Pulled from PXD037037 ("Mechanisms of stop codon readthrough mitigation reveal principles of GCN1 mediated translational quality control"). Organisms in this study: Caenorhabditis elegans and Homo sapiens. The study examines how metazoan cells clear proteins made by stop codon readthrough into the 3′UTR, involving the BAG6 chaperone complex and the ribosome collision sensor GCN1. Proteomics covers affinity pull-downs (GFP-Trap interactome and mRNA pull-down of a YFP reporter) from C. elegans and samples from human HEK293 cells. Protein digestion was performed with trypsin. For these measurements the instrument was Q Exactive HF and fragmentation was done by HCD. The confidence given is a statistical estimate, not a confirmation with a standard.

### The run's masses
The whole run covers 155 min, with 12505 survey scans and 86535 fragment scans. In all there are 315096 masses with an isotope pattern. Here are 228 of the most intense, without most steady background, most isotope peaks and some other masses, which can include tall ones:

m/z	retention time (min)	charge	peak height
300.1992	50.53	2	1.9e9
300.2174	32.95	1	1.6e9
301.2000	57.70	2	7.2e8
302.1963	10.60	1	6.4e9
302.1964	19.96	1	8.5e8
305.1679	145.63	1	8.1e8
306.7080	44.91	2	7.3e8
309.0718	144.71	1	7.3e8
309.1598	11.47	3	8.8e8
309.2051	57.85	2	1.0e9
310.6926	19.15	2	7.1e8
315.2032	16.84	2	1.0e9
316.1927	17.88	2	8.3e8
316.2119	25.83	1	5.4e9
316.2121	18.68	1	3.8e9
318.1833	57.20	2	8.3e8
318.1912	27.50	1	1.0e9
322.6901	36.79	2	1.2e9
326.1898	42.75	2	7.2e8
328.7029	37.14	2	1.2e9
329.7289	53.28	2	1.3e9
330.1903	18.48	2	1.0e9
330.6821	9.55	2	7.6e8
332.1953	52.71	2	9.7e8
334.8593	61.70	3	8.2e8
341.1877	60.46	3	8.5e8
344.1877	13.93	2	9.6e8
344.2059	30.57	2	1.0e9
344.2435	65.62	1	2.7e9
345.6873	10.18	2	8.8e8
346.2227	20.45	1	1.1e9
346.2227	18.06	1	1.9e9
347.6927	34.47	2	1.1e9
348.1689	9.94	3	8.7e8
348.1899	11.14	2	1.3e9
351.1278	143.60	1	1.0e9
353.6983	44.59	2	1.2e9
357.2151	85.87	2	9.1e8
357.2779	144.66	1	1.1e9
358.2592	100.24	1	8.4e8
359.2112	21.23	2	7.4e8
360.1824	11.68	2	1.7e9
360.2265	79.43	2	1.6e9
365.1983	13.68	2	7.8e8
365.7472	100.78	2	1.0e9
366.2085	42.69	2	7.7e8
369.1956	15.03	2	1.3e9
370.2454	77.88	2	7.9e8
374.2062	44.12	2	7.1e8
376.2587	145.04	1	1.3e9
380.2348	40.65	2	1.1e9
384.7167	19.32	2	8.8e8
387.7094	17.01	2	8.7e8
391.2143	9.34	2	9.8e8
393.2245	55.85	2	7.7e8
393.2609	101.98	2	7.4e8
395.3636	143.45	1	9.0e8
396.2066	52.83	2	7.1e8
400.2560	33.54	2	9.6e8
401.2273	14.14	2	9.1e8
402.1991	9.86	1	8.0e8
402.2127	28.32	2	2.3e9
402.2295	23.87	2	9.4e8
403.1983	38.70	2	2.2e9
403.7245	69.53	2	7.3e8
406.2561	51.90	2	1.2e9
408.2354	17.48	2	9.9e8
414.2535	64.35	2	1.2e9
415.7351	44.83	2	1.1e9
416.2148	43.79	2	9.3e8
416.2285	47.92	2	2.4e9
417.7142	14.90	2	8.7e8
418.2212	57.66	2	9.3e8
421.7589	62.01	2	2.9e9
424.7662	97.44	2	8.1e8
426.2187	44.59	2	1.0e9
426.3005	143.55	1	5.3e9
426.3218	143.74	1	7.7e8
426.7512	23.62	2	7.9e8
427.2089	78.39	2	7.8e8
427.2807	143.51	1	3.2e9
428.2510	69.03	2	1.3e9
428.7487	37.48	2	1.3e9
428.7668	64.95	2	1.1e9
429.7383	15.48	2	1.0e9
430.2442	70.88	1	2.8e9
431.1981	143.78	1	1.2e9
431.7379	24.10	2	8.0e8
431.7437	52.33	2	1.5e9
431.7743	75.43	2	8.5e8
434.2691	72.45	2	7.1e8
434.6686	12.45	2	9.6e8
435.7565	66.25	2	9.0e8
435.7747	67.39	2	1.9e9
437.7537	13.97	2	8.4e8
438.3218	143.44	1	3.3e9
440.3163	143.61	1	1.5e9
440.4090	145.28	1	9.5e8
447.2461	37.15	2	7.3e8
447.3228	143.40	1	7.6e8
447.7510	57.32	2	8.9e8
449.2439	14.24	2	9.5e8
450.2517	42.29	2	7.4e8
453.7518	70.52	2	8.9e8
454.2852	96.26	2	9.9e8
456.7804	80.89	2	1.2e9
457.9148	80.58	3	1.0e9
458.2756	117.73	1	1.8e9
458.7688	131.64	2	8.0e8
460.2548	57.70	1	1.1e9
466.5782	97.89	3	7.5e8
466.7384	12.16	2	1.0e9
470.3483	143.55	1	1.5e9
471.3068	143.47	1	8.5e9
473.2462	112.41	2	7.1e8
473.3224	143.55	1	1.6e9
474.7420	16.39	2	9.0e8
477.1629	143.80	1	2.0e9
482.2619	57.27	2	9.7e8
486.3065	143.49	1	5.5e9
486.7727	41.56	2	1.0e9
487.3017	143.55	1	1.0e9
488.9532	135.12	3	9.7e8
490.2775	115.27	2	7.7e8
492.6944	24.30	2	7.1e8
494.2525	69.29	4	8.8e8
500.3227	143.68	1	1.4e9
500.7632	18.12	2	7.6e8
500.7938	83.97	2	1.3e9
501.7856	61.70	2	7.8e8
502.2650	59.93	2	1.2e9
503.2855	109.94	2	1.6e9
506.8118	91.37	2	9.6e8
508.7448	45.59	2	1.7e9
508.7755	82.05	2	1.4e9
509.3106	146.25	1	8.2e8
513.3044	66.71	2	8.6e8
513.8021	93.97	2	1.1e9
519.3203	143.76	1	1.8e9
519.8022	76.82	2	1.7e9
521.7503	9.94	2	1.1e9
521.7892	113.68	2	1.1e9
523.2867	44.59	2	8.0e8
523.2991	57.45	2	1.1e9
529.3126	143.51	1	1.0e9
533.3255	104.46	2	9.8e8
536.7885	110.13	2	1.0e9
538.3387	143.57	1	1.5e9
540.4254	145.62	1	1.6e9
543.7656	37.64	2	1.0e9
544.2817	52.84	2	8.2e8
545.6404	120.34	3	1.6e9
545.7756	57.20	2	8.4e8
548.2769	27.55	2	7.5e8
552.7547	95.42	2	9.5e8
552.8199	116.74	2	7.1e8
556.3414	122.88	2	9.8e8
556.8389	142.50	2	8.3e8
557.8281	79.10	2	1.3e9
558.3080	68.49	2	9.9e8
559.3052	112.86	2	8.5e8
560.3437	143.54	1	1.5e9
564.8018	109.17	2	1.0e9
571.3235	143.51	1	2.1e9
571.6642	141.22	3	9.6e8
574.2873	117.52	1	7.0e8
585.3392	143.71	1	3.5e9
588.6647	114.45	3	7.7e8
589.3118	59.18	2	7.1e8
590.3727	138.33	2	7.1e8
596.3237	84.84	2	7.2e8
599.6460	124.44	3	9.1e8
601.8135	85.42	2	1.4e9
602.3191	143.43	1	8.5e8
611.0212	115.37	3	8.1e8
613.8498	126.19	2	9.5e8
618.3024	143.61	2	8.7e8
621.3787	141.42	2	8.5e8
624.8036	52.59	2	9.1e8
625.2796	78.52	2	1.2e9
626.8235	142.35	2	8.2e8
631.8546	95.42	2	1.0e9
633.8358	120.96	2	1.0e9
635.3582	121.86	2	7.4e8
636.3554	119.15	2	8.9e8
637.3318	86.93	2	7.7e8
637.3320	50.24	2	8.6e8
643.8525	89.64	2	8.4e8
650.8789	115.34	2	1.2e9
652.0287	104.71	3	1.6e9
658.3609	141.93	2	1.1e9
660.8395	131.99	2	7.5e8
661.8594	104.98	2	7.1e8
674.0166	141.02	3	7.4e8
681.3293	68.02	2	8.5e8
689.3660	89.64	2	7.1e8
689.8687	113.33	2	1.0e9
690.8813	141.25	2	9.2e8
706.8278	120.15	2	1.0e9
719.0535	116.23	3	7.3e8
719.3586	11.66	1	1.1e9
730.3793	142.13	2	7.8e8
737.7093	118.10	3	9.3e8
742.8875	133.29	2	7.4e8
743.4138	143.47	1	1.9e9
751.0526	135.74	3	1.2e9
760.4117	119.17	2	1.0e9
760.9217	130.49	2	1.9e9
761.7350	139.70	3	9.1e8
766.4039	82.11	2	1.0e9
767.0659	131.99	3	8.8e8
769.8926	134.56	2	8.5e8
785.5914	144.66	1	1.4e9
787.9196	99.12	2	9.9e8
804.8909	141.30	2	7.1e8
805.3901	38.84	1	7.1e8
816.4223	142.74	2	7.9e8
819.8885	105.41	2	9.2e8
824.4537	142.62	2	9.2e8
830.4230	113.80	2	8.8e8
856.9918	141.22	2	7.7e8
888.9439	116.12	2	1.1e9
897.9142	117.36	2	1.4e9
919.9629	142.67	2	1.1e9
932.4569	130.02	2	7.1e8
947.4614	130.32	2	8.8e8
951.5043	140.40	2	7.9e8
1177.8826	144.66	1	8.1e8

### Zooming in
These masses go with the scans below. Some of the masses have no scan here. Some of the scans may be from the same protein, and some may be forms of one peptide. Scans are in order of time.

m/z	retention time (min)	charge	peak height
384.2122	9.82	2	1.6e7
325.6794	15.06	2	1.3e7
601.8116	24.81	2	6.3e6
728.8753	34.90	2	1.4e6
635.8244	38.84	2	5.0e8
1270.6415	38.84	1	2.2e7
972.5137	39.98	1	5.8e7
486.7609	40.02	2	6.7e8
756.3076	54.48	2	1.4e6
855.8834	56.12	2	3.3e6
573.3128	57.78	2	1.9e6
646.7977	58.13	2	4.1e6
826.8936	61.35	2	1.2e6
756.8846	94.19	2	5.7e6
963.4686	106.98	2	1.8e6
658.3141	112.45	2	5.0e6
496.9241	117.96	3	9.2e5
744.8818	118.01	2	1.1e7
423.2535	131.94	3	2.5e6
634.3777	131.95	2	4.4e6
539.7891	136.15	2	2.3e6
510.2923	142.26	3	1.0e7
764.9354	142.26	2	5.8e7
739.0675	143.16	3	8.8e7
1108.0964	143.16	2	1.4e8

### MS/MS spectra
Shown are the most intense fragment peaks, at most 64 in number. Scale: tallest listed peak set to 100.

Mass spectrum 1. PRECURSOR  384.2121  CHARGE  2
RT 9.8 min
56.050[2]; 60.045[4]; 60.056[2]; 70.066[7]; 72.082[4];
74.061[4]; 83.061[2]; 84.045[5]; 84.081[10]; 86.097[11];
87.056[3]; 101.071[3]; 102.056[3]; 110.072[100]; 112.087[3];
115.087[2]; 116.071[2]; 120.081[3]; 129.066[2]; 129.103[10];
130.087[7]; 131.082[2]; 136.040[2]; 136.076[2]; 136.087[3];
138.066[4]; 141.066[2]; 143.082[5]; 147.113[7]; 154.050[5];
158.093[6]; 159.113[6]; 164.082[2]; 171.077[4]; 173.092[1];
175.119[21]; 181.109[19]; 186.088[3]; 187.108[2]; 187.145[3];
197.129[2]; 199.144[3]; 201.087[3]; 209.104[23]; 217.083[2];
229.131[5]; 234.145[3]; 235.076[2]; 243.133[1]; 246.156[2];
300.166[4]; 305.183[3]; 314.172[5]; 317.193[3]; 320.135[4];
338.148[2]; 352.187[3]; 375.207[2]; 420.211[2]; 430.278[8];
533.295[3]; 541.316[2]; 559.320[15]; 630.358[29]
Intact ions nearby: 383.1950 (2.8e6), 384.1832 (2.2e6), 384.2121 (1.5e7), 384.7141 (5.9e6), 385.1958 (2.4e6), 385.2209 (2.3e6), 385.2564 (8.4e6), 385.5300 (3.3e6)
Match: HAELAAR 99%
Source protein: Intermediate filament protein ifa-3 (ifa-3, Q21065)
Peak labels: 175.12: y1 +R; 246.16: y2 +A; 317.19: y3 +A; 430.28: y4 +L; 559.32: y5 +E; 630.36: y6 +A; 209.10: b2 +HA; 338.15: b3 +E; 158.09: y1-17; 229.13: y2-17; 300.17: y3-17; 320.14: b3-18; 181.11: a2; 375.21: p-18^2; 115.09: internal AA-28; 143.08: internal AA; 173.09: internal AE-28; 201.09: internal AE; 243.13: internal EL; 314.17: internal AEL; 84.05: Imm-E-18; 86.10: Imm-L/I; 102.06: Imm-E; 110.07: Imm-H; 112.09: Imm-R-17

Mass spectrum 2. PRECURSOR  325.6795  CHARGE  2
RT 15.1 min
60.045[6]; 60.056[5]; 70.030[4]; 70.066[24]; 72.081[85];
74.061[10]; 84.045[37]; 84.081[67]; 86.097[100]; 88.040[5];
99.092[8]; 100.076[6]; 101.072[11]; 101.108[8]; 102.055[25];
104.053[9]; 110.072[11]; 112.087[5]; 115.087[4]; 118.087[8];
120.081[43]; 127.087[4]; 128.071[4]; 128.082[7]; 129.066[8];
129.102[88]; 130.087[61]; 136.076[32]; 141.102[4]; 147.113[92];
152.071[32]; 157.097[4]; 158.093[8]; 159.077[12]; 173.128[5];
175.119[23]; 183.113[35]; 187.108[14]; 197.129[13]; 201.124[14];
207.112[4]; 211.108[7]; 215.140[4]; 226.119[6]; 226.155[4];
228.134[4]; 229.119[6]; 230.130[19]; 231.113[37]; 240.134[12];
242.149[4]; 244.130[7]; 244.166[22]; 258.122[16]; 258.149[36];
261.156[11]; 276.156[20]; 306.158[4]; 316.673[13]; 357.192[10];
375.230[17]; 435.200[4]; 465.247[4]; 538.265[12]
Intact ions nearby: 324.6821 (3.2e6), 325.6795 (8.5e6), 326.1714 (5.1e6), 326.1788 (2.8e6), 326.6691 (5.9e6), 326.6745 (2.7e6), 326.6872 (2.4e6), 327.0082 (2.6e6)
Match: unassigned

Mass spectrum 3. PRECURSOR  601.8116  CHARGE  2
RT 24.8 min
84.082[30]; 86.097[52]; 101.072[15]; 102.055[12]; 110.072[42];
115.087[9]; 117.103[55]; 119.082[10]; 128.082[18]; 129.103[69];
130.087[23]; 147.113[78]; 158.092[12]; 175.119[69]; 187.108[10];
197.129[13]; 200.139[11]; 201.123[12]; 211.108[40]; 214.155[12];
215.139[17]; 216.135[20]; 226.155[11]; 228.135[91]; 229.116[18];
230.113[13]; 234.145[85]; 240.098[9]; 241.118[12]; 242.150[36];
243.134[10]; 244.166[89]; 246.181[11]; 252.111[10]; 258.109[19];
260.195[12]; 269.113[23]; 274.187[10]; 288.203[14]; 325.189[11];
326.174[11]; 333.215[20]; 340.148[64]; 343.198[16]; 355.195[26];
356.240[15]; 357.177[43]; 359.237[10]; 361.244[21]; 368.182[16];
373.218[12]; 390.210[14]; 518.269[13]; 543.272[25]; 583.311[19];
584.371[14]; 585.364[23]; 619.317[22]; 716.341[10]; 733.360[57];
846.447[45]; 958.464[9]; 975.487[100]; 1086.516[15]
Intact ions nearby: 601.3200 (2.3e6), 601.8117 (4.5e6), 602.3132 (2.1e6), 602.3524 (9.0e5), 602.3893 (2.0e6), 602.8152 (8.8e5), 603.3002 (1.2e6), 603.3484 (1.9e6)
Match: VQEINTQTNR 99%
Source protein: Intermediate filament protein ifa-3 (ifa-3, Q21065)
Peak labels: 175.12: y1 +R; 390.21: y3 +TN; 518.27: y4 +Q; 619.32: y5 +T; 733.36: y6 +N; 846.45: y7 +I; 975.49: y8 +E; 228.14: b2 +VQ; 357.18: b3 +E; 158.09: y1-17; 958.46: y8-17; 1086.52: y9-17; 543.27: y9-18^2; 211.11: b2-17; 340.15: b3-17; 200.14: a2; 86.10: Imm-L/I; 101.07: Imm-Q; 102.06: Imm-E

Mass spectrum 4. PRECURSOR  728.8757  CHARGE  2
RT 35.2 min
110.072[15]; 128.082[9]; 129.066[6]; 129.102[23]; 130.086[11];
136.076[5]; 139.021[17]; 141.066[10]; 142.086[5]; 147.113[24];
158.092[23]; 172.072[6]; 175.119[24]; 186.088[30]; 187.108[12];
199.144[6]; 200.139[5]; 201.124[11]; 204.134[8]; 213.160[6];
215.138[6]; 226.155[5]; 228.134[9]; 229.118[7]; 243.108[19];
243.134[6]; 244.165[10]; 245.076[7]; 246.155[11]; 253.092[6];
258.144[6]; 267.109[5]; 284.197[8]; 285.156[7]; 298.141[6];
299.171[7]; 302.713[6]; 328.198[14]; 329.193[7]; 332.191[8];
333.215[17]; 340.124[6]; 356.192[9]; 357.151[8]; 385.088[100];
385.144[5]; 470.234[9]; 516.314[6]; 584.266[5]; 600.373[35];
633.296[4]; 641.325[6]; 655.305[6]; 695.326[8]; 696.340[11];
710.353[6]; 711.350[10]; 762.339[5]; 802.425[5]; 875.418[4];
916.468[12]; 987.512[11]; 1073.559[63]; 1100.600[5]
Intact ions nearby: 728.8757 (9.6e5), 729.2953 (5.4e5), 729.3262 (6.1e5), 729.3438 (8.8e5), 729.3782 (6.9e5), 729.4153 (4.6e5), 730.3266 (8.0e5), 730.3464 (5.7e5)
Match: NAGNLANSDPAVK(cm)K 75%
Source protein: ATP synthase-coupling factor 6, mitochondrial (atp-4, O16517), if the peptide is right
Peak labels: 147.11: y1 +K; 333.22: y2 +K(cm); 600.37: y5 +PAV; 802.43: y7 +SD; 916.47: y8 +N; 987.51: y9 +A; 1100.60: y10 +L; 186.09: b2 +NA; 243.11: b3 +G; 357.15: b4 +N; 470.23: b5 +L; 655.31: b7 +AN; 129.10: y1-18; 130.09: y1-17; 340.12: b4-17; 158.09: a2; 285.16: internal GNL; 299.17: internal NLA; 356.19: internal AGNL

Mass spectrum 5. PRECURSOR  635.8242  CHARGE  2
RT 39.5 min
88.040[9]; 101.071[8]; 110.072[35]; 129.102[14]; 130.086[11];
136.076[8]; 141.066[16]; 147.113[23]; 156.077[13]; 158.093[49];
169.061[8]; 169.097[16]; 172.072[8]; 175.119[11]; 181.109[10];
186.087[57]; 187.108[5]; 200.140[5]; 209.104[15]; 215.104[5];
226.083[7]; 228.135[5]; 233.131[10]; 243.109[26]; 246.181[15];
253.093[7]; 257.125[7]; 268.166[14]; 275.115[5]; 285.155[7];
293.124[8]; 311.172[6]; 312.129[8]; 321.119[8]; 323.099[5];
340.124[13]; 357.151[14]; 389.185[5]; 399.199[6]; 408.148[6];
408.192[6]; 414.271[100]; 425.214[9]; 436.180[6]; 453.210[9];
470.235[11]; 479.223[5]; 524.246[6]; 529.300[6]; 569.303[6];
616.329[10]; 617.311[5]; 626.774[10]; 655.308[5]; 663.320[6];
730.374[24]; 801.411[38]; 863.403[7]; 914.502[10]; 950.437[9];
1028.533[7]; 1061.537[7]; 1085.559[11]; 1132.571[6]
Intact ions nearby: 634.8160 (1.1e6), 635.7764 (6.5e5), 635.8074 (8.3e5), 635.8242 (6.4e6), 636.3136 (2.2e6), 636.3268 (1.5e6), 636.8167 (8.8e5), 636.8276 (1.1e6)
Match: NAGNLANSDPAVK 99%
Source protein: ATP synthase-coupling factor 6, mitochondrial (atp-4, O16517)
Peak labels: 147.11: y1 +K; 246.18: y2 +V; 414.27: y4 +PA; 529.30: y5 +D; 616.33: y6 +S; 730.37: y7 +N; 801.41: y8 +A; 914.50: y9 +L; 1028.53: y10 +N; 1085.56: y11 +G; 186.09: b2 +NA; 243.11: b3 +G; 357.15: b4 +N; 470.24: b5 +L; 129.10: y1-18; 130.09: y1-17; 169.06: b2-17; 226.08: b3-17; 340.12: b4-17; 453.21: b5-17; 524.25: b6-17; 158.09: a2; 169.10: internal PA; 172.07: internal GN; 200.14: internal NL-28; 228.14: internal NL; 268.17: internal PAV; 285.16: internal GNL; 88.04: Imm-D

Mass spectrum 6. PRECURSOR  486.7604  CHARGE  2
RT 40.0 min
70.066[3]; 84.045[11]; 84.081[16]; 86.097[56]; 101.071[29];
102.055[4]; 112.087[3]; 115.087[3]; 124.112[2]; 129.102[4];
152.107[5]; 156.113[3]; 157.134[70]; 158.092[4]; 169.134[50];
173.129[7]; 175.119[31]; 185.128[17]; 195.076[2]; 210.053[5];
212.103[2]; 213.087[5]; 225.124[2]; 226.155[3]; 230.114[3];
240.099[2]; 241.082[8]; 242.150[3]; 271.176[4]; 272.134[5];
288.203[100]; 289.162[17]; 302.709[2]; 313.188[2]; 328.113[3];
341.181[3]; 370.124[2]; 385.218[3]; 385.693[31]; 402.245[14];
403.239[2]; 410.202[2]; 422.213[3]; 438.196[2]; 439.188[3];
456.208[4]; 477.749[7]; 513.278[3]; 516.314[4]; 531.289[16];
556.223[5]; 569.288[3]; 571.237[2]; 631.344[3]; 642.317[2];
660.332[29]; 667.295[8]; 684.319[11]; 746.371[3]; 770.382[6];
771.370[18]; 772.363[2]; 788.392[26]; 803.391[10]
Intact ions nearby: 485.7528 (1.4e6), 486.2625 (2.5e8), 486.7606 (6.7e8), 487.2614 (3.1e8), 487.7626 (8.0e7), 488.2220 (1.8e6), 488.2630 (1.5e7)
Match: ALQEELNR 99%
Source protein: ATP synthase-coupling factor 6, mitochondrial (atp-4, O16517)
Peak labels: 175.12: y1 +R; 289.16: y2 +N; 402.25: y3 +L; 531.29: y4 +E; 660.33: y5 +E; 788.39: y6 +Q; 185.13: b2 +AL; 313.19: b3 +Q; 158.09: y1-17; 272.13: y2-17; 385.22: y3-17; 513.28: y4-18; 642.32: y5-18; 770.38: y6-18; 771.37: y6-17; 385.69: y6-18^2; 157.13: a2; 477.75: p-18^2; 242.15: internal LQ; 84.05: Imm-E-18; 86.10: Imm-L/I; 101.07: Imm-Q; 102.06: Imm-E; 112.09: Imm-R-17

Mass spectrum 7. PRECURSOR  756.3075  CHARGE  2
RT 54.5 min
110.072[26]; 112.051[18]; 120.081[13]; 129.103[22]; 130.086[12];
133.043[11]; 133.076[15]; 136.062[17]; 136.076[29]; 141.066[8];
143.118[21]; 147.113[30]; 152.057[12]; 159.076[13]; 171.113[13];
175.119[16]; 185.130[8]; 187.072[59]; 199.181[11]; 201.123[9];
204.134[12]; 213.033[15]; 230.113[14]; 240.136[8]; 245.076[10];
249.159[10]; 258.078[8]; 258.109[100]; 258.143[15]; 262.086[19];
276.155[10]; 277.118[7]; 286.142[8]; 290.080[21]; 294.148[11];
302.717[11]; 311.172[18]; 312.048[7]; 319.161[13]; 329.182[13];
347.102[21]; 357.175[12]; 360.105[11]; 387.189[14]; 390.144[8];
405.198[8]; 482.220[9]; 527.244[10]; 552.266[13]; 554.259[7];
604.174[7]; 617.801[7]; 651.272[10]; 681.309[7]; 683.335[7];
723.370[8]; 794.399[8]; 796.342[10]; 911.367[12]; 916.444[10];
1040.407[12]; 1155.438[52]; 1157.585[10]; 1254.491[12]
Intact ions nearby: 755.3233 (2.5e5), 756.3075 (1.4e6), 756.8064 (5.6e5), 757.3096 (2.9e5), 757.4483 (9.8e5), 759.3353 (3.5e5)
Match: ADAVDEDDEFEEK 99%
Source protein: DNA ligase 1 (lig-1, Q27474)
Peak labels: 147.11: y1 +K; 276.16: y2 +E; 405.20: y3 +E; 552.27: y4 +F; 681.31: y5 +E; 796.34: y6 +D; 911.37: y7 +D; 1040.41: y8 +E; 1155.44: y9 +D; 1254.49: y10 +V; 187.07: b2 +AD; 258.11: b3 +A; 357.18: b4 +V; 129.10: y1-18; 130.09: y1-17; 258.14: y2-18; 387.19: y3-18; 159.08: a2; 230.11: a3; 329.18: a4; 143.12: internal AV-28; 171.11: internal AV; 245.08: internal DE; 277.12: internal EF; 286.14: internal DAV; 360.11: internal DED; 120.08: Imm-F

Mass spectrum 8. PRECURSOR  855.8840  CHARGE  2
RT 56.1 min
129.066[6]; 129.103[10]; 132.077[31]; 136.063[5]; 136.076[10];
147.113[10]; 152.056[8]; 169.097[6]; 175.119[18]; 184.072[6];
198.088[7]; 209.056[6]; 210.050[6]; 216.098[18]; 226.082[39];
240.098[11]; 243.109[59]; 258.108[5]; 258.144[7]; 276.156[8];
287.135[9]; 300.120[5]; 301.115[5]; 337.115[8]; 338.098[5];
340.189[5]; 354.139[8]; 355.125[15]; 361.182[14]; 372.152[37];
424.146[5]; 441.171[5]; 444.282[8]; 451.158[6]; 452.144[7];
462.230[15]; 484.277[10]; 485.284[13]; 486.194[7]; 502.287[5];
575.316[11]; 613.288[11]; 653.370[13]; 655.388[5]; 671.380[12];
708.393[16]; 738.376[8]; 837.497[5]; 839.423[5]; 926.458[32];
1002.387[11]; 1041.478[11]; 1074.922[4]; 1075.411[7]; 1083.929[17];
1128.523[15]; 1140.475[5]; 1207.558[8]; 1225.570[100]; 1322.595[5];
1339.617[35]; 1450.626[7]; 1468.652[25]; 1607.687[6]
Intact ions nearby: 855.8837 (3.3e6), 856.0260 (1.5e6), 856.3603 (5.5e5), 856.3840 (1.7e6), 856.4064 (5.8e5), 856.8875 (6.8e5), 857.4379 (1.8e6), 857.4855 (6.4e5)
Match: NQENPSDSTYLTGER 99%
Source protein: Uncharacterized protein ZK512.7 (ZK512.7, P34645)
Peak labels: 175.12: y1 +R; 361.18: y3 +GE; 462.23: y4 +T; 575.32: y5 +L; 738.38: y6 +Y; 839.42: y7 +T; 926.46: y8 +S; 1041.48: y9 +D; 1128.52: y10 +S; 1225.57: y11 +P; 613.29: y11^2; 1339.62: y12 +N; 1468.65: y13 +E; 243.11: b2 +NQ; 372.15: b3 +E; 486.19: b4 +N; 287.14: y2-17; 1207.56: y11-18; 1322.60: y12-17; 226.08: b2-17; 354.14: b3-18; 355.13: b3-17; 240.10: internal QE-18; 258.11: internal QE; 300.12: internal PSD; 136.08: Imm-Y

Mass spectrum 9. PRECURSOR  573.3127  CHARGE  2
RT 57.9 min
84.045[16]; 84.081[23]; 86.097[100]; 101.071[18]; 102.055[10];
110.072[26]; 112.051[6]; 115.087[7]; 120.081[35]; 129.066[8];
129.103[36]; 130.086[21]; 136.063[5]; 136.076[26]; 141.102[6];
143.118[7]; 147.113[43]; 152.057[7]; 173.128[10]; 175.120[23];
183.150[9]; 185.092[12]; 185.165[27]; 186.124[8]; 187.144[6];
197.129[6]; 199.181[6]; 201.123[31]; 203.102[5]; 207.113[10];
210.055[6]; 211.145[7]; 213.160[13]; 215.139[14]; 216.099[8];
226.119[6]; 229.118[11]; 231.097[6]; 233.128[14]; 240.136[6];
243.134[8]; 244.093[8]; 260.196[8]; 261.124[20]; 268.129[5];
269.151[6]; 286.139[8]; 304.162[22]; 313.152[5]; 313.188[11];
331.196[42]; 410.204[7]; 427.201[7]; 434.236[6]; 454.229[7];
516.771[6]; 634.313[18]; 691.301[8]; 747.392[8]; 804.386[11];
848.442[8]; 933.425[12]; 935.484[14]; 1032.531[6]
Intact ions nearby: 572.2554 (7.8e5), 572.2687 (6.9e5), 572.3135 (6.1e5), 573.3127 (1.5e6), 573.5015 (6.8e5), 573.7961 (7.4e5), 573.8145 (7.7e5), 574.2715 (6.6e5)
Match: LPSTIAETASR 99%
Source protein: Putative transporter B0252.3 (B0252.3, Q10917)
Peak labels: 175.12: y1 +R; 434.24: y4 +TAS; 634.31: y6 +AE; 747.39: y7 +I; 848.44: y8 +T; 935.48: y9 +S; 1032.53: y10 +P; 516.77: y10^2; 211.15: b2 +LP; 183.15: a2; 268.13: internal PST-18; 286.14: internal PST; 84.05: Imm-E-18; 86.10: Imm-L/I; 102.06: Imm-E

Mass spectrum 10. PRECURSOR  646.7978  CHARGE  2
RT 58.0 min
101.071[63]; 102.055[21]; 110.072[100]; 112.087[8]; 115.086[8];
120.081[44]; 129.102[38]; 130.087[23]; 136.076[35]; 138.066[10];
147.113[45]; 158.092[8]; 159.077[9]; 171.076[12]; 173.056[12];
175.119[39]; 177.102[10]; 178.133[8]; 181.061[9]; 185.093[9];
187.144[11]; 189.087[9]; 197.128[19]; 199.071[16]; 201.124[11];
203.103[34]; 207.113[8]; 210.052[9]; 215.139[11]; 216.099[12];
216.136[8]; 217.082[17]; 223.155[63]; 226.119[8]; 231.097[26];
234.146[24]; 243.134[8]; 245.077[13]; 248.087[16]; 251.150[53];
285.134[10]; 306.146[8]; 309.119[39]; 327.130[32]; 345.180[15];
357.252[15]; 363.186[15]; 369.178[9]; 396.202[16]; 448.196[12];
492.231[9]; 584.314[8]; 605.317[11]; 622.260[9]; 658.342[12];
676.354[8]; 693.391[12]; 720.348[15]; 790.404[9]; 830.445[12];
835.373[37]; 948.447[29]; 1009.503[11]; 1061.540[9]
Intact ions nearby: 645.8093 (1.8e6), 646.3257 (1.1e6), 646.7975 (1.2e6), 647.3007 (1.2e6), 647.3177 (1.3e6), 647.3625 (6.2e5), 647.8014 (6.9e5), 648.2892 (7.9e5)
Match: ESQLDDLEESK 99%
Source protein: Spindle-defective protein 5 (spd-5, P91349)
Peak labels: 147.11: y1 +K; 234.15: y2 +S; 363.19: y3 +E; 492.23: y4 +E; 605.32: y5 +L; 720.35: y6 +D; 835.37: y7 +D; 948.45: y8 +L; 217.08: b2 +ES; 129.10: y1-18; 130.09: y1-17; 216.14: y2-18; 345.18: y3-18; 199.07: b2-18; 327.13: b3-18; 102.06: a1; 189.09: a2; 101.07: Imm-Q

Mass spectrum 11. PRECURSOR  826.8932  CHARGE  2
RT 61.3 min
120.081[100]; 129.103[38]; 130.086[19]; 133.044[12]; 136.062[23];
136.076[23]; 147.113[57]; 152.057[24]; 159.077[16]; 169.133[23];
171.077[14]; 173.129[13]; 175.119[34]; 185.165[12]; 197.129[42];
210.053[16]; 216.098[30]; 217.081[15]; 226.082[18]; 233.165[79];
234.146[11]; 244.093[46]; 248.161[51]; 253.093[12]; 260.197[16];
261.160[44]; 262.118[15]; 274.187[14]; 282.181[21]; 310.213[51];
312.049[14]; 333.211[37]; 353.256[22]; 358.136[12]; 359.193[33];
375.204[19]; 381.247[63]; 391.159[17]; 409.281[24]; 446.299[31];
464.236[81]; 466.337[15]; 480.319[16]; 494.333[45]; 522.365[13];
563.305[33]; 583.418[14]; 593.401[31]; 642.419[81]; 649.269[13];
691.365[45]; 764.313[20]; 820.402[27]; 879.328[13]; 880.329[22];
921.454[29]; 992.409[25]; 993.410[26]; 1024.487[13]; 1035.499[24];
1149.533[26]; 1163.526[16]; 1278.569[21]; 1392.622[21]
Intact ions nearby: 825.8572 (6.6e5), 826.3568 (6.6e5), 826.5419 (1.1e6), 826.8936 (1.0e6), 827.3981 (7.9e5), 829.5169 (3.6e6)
Match: LFNENNTEGAVSETK 99%
Source protein: G-protein regulator 1 (gpr-1, Q95QJ7) (or a close relative)
Peak labels: 147.11: y1 +K; 248.16: y2 +T; 464.24: y4 +SE; 563.31: y5 +V; 691.37: y7 +GA; 820.40: y8 +E; 921.45: y9 +T; 1035.50: y10 +N; 1149.53: y11 +N; 1278.57: y12 +E; 1392.62: y13 +N; 261.16: b2 +LF; 375.20: b3 +N; 129.10: y1-18; 130.09: y1-17; 359.19: y3-18; 233.17: a2; 358.14: internal NEN; 391.16: internal FNE; 120.08: Imm-F

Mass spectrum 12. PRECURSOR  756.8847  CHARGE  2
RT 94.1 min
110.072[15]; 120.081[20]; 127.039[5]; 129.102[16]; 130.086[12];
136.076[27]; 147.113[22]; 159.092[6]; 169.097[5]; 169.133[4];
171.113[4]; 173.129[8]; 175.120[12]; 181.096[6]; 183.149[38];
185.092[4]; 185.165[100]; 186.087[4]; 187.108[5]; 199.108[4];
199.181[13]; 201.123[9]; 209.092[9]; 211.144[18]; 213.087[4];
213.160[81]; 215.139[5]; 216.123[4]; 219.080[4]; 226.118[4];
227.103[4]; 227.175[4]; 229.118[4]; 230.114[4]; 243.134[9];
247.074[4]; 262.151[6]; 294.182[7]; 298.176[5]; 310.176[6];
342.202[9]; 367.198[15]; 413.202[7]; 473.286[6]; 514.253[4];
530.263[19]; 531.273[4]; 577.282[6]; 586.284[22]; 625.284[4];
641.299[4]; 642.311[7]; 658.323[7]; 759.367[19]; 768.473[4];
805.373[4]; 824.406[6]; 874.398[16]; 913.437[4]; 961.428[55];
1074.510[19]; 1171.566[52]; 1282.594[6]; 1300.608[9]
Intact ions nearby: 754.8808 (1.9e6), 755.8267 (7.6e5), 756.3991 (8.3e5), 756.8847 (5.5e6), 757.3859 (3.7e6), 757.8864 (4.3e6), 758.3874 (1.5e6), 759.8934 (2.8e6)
Match: VLEPLSDTQYGYK 99%
Source protein: Omega-3 fatty acid desaturase fat-1 (fat-1, Q9NEQ0)
Peak labels: 147.11: y1 +K; 310.18: y2 +Y; 367.20: y3 +G; 530.26: y4 +Y; 658.32: y5 +Q; 759.37: y6 +T; 874.40: y7 +D; 961.43: y8 +S; 1074.51: y9 +L; 1171.57: y10 +P; 586.28: y10^2; 1300.61: y11 +E; 213.16: b2 +VL; 342.20: b3 +E; 129.10: y1-18; 130.09: y1-17; 641.30: y5-17; 577.28: y10-18^2; 1282.59: y11-18; 185.17: a2; 173.13: internal LS-28; 183.15: internal PL-28; 199.11: internal EP-28; 201.12: internal LS; 209.09: internal EP-18; 211.14: internal PL; 215.14: internal LE-28; 227.10: internal EP; 230.11: internal TQ; 243.13: internal LE; 298.18: internal PLS; 413.20: internal PLSD; 514.25: internal PLSDT; 642.31: internal PLSDTQ; 136.08: Imm-Y

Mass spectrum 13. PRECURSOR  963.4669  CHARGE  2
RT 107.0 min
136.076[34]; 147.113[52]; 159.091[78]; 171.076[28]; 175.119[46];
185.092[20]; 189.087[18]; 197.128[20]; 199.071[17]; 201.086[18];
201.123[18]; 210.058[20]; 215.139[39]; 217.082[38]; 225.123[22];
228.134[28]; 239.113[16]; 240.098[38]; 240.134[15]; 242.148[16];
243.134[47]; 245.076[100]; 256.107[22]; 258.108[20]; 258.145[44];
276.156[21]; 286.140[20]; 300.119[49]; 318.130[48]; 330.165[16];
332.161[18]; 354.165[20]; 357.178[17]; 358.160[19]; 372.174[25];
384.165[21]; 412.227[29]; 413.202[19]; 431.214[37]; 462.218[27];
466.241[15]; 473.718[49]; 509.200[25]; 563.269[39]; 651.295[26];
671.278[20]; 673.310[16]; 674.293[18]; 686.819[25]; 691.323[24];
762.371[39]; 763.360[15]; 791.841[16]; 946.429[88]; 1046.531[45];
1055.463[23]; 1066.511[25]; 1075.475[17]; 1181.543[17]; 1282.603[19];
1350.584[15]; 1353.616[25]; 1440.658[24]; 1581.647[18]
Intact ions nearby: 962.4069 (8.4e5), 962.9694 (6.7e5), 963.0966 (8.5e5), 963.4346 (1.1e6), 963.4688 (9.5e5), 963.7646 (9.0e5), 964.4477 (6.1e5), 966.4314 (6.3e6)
Match: ELELSATDANNTTVGSFR as its M+1 isotope 99%
Source protein: Spindle-defective protein 5 (spd-5, P91349)
Peak labels: 175.12: y1 +R; 466.24: y4 +GSF; 1066.51: y10; 1181.54: y11 +D; 1282.60: y12 +T; 1353.62: y13 +A; 1440.66: y14 +S; 243.13: b2 +EL; 372.17: b3 +E; 225.12: b2-18; 354.17: b3-18; 215.14: a2

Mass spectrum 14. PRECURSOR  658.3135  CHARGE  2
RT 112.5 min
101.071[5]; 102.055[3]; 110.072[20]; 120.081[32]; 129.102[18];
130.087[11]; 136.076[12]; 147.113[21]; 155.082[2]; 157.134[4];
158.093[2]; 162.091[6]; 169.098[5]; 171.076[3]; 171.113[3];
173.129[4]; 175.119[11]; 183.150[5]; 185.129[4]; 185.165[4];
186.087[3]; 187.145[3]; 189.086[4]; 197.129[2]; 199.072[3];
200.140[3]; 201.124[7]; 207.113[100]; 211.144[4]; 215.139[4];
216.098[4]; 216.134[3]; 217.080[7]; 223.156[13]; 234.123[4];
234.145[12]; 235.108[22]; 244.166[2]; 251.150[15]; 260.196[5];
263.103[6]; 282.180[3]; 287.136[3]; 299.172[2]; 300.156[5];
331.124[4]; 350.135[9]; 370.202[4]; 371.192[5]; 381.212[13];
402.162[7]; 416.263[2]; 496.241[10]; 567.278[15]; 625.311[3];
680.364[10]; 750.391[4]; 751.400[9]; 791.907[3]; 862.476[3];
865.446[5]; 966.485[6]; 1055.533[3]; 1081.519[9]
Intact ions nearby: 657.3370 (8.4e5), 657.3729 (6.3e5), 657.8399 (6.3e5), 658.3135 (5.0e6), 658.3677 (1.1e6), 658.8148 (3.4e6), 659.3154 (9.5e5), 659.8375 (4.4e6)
Match: SFDTNALADFSK 99%
Source protein: Eukaryotic translation initiation factor 3 subunit H (eif-3.H, O01974)
Peak labels: 147.11: y1 +K; 234.15: y2 +S; 381.21: y3 +F; 496.24: y4 +D; 567.28: y5 +A; 680.36: y6 +L; 751.40: y7 +A; 865.45: y8 +N; 966.49: y9 +T; 1081.52: y10 +D; 235.11: b2 +SF; 350.14: b3 +D; 129.10: y1-18; 130.09: y1-17; 216.13: y2-18; 207.11: a2; 157.13: internal AL-28; 158.09: internal NA-28; 185.13: internal AL; 186.09: internal NA; 189.09: internal DT-28; 199.07: internal DT-18; 216.10: internal TN; 217.08: internal DT; 263.10: internal FD; 287.14: internal TNA; 299.17: internal NAL; 300.16: internal LAD; 331.12: internal DTN; 371.19: internal ALAD; 402.16: internal DTNA; 120.08: Imm-F

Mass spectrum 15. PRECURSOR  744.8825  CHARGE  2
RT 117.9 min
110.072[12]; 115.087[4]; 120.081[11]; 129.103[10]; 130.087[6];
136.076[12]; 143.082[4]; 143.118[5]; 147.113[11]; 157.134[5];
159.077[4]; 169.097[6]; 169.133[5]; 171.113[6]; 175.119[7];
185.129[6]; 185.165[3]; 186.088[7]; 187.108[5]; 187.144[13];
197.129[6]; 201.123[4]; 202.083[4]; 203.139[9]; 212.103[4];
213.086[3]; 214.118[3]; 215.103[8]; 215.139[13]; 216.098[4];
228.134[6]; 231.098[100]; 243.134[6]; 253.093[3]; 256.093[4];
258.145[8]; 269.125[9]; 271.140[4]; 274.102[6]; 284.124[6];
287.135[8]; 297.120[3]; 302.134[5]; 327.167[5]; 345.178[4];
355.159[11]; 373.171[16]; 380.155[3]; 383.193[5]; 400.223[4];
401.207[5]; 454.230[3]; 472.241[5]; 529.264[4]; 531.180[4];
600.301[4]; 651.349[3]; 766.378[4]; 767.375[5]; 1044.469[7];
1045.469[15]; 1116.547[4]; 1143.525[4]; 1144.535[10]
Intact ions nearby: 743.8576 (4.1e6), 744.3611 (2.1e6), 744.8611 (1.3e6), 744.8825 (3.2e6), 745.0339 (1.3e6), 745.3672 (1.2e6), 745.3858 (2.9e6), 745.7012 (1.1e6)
Match: VDSAVQSALEGQTLA 90%
Source protein: ATP synthase-coupling factor 6, mitochondrial (atp-4, O16517)
Peak labels: 203.14: y2 +LA; 215.10: b2 +VD; 302.13: b3 +S; 373.17: b4 +A; 472.24: b5 +V; 600.30: b6 +Q; 185.13: y2-18; 284.12: b3-18; 355.16: b4-18; 454.23: b5-18; 187.11: a2; 345.18: a4

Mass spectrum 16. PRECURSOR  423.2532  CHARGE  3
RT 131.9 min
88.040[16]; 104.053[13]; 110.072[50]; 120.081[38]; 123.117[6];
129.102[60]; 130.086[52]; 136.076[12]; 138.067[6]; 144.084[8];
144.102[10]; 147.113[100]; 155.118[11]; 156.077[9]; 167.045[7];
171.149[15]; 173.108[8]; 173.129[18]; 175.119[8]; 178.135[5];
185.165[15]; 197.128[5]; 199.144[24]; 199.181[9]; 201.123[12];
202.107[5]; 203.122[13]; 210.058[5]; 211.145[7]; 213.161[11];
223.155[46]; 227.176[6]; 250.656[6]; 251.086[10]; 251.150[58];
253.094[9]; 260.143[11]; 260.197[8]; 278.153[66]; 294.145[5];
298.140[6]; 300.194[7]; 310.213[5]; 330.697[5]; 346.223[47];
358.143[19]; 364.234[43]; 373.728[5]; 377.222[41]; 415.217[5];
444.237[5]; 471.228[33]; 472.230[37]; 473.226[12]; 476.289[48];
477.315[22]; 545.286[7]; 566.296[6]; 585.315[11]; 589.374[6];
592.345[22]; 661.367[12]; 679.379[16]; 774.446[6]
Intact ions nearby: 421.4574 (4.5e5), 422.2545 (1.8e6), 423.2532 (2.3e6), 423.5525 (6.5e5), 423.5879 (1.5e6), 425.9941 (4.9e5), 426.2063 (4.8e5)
Match: HILLDSLVVMK 99%
Source protein: Eukaryotic translation initiation factor 3 subunit H (eif-3.H, O01974)
Peak labels: 147.11: y1 +K; 278.15: y2 +M; 377.22: y3 +V; 476.29: y4 +V; 589.37: y5 +L; 251.15: b2 +HI; 364.23: b3 +L; 477.32: b4 +L; 592.35: b5 +D; 679.38: b6 +S; 129.10: y1-18; 130.09: y1-17; 260.14: y2-18; 346.22: b3-18; 661.37: b6-18; 774.45: b7-18; 223.16: a2; 171.15: internal VV-28; 173.13: internal SL-28; 185.17: internal LV-28; 199.14: internal VV; 199.18: internal IL-28; 201.12: internal SL; 213.16: internal LV; 227.18: internal IL; 300.19: internal SLV; 415.22: internal DSLV; 88.04: Imm-D; 104.05: Imm-M; 110.07: Imm-H

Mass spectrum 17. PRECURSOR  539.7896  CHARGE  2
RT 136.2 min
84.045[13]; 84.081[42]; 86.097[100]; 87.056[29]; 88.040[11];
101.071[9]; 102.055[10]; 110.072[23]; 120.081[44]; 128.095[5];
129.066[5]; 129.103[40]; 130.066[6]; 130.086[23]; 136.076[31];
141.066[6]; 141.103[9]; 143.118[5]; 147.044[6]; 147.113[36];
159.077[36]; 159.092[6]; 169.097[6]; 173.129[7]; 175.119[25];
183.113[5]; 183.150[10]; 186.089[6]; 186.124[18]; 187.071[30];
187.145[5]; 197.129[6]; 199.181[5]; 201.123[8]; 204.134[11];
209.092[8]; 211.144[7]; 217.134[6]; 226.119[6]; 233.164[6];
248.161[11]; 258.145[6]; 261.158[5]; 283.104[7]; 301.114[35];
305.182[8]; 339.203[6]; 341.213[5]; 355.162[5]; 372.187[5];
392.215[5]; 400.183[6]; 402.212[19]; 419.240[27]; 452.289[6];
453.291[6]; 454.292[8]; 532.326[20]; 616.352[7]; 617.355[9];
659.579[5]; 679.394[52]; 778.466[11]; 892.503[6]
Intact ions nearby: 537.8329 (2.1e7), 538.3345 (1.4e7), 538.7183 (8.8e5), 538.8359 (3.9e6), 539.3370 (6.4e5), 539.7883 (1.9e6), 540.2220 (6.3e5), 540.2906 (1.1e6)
Match: DANVFLPFR 99%
Source protein: FMRF-Like Peptide (CELE_F32H5.3, O62210)
Peak labels: 175.12: y1 +R; 419.24: y3 +PF; 532.33: y4 +L; 679.39: y5 +F; 778.47: y6 +V; 892.50: y7 +N; 187.07: b2 +DA; 301.11: b3 +N; 400.18: b4 +V; 402.21: y3-17; 283.10: b3-18; 88.04: a1; 159.08: a2; 372.19: a4; 183.15: internal LP-28; 186.09: internal AN; 211.14: internal LP; 233.16: internal FL-28; 261.16: internal FL; 86.10: Imm-L/I; 87.06: Imm-N; 120.08: Imm-F

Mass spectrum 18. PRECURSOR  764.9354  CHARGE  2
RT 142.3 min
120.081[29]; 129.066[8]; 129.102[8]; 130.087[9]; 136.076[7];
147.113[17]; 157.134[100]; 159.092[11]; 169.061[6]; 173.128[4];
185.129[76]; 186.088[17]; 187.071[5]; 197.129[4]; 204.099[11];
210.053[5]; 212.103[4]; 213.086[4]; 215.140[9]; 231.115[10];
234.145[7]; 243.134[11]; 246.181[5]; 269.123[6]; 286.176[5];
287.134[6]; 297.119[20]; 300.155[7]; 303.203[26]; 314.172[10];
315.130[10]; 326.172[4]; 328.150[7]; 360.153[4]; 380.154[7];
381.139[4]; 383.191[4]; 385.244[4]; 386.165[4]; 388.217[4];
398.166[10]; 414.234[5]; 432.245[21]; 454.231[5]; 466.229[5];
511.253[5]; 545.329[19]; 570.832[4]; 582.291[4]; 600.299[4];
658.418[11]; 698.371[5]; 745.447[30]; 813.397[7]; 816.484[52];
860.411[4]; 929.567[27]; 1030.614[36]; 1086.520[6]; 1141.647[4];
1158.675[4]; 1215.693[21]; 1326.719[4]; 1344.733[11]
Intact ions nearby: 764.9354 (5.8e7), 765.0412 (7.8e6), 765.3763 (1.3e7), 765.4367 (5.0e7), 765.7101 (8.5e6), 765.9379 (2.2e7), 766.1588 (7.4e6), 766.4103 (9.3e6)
Match: ALEGQTLASLLEGVK 99%
Source protein: ATP synthase-coupling factor 6, mitochondrial (atp-4, O16517)
Peak labels: 147.11: y1 +K; 246.18: y2 +V; 303.20: y3 +G; 432.25: y4 +E; 545.33: y5 +L; 658.42: y6 +L; 745.45: y7 +S; 816.48: y8 +A; 929.57: y9 +L; 1030.61: y10 +T; 1158.68: y11 +Q; 1215.69: y12 +G; 1344.73: y13 +E; 185.13: b2 +AL; 314.17: b3 +E; 600.30: b6 +GQT; 129.10: y1-18; 130.09: y1-17; 414.23: y4-18; 1141.65: y11-17; 570.83: y11-18^2; 1326.72: y13-18; 582.29: b6-18; 157.13: a2; 286.18: a3; 169.06: internal EG-18; 186.09: internal GQ; 187.07: internal EG; 197.13: internal TL-18; 215.14: internal TL; 243.13: internal LE; 269.12: internal GQT-18; 287.13: internal GQT; 297.12: internal EGQ-18; 300.16: internal LEG; 315.13: internal EGQ; 385.24: internal LASL

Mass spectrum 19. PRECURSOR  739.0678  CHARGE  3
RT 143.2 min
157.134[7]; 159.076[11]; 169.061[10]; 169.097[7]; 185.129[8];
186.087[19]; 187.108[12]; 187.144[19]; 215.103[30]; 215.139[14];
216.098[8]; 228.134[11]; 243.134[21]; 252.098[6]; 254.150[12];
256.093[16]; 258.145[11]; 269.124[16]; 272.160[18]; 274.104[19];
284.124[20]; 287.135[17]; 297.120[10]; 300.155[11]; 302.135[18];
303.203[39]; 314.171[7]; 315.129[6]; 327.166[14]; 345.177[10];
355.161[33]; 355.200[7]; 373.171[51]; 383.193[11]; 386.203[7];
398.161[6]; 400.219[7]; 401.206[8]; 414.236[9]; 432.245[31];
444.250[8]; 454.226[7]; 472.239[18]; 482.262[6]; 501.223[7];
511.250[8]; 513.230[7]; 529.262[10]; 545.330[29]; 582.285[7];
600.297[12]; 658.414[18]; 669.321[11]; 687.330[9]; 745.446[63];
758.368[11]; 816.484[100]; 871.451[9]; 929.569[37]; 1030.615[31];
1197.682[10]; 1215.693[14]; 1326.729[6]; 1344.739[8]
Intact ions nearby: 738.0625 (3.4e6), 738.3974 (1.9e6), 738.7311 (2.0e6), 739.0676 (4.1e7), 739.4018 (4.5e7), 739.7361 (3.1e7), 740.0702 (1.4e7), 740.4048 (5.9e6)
Against scan 18, this peptide measures about 686.33 Da heavier. The peaks in common include scan 18's y5, y6, y7, y8, y9, y10, y12 and y13. Moved by the same mass: that scan's b2 to 871.45 (b9 here).
Match: VDSAVQSALEGQTLASLLEGVK 99%
Source protein: ATP synthase-coupling factor 6, mitochondrial (atp-4, O16517)
Peak labels: 303.20: y3 +GVK; 432.25: y4 +E; 545.33: y5 +L; 658.41: y6 +L; 745.45: y7 +S; 816.48: y8 +A; 929.57: y9 +L; 1030.62: y10 +T; 1215.69: y12 +GQ; 1344.74: y13 +E; 215.10: b2 +VD; 302.14: b3 +S; 373.17: b4 +A; 472.24: b5 +V; 600.30: b6 +Q; 687.33: b7 +S; 758.37: b8 +A; 871.45: b9 +L; 414.24: y4-18; 1197.68: y12-18; 1326.73: y13-18; 284.12: b3-18; 355.16: b4-18; 454.23: b5-18; 582.29: b6-18; 669.32: b7-18; 187.11: a2; 345.18: a4; 157.13: internal AL-28; 159.08: internal SA; 185.13: internal AL; 186.09: internal GQ; 187.14: internal TL-28; 215.14: internal TL; 216.10: internal QS; 228.13: internal VQ; 243.13: internal LE; 254.15: internal SAL-18; 256.09: internal DSA-18; 258.15: internal SAV; 269.12: internal QSA-18; 272.16: internal SAL; 274.10: internal DSA; 287.14: internal QSA; 297.12: internal EGQ-18; 300.16: internal LEG; 314.17: internal ALE; 315.13: internal EGQ; 386.20: internal SAVQ; 400.22: internal QSAL; 401.21: internal SALE

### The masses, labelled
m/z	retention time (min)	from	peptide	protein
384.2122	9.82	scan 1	HAELAAR	ifa-3
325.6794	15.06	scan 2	unknown	-
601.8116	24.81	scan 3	VQEINTQTNR	ifa-3
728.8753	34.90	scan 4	NAGNLANSDPAVK(cm)K (uncertain)	atp-4, if the peptide is right
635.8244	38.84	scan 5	NAGNLANSDPAVK	atp-4
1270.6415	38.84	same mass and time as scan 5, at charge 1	NAGNLANSDPAVK	atp-4
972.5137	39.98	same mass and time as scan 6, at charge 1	ALQEELNR	atp-4
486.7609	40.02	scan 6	ALQEELNR	atp-4
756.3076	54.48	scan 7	ADAVDEDDEFEEK	lig-1
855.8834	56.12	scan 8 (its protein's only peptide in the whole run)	NQENPSDSTYLTGER	ZK512.7 (rests on one peptide)
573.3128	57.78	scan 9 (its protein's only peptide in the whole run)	LPSTIAETASR	B0252.3 (rests on one peptide)
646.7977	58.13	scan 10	ESQLDDLEESK	spd-5
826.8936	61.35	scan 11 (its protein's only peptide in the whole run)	LFNENNTEGAVSETK	gpr-1 (or a close relative) (rests on one peptide)
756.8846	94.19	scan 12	VLEPLSDTQYGYK	fat-1
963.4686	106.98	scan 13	ELELSATDANNTTVGSFR as its M+1 isotope	spd-5
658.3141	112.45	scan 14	SFDTNALADFSK	eif-3.H
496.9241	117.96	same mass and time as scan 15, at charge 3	VDSAVQSALEGQTLA	atp-4
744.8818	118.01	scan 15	VDSAVQSALEGQTLA	atp-4
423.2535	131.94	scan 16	HILLDSLVVMK	eif-3.H
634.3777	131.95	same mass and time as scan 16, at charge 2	HILLDSLVVMK	eif-3.H
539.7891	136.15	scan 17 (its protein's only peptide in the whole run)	DANVFLPFR	FMRF-Like Peptide (O62210) (rests on one peptide)
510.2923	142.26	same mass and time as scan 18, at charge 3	ALEGQTLASLLEGVK	atp-4
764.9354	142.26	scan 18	ALEGQTLASLLEGVK	atp-4
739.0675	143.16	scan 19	VDSAVQSALEGQTLASLLEGVK	atp-4
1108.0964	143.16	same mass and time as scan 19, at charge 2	VDSAVQSALEGQTLASLLEGVK	atp-4

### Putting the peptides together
- Scans 1 and 3: 2 peptides of Intermediate filament protein ifa-3 (ifa-3, Q21065). These scans cover residues 308-317 and 343-349 of its 581 residues.
- Scans 5, 6, 15, 18 and 19: 5 peptides of ATP synthase-coupling factor 6, mitochondrial (atp-4, O16517). These scans cover residues 36-48, 50-57 and 82-103 of its 129 residues. Scan 4 may belong here too.
- Scans 10 and 13: 2 peptides of Spindle-defective protein 5 (spd-5, P91349). These scans cover residues 166-183 and 424-434 of its 1198 residues.
- Scans 14 and 16: 2 peptides of Eukaryotic translation initiation factor 3 subunit H (eif-3.H, O01974). These scans cover residues 14-24 and 318-329 of its 365 residues.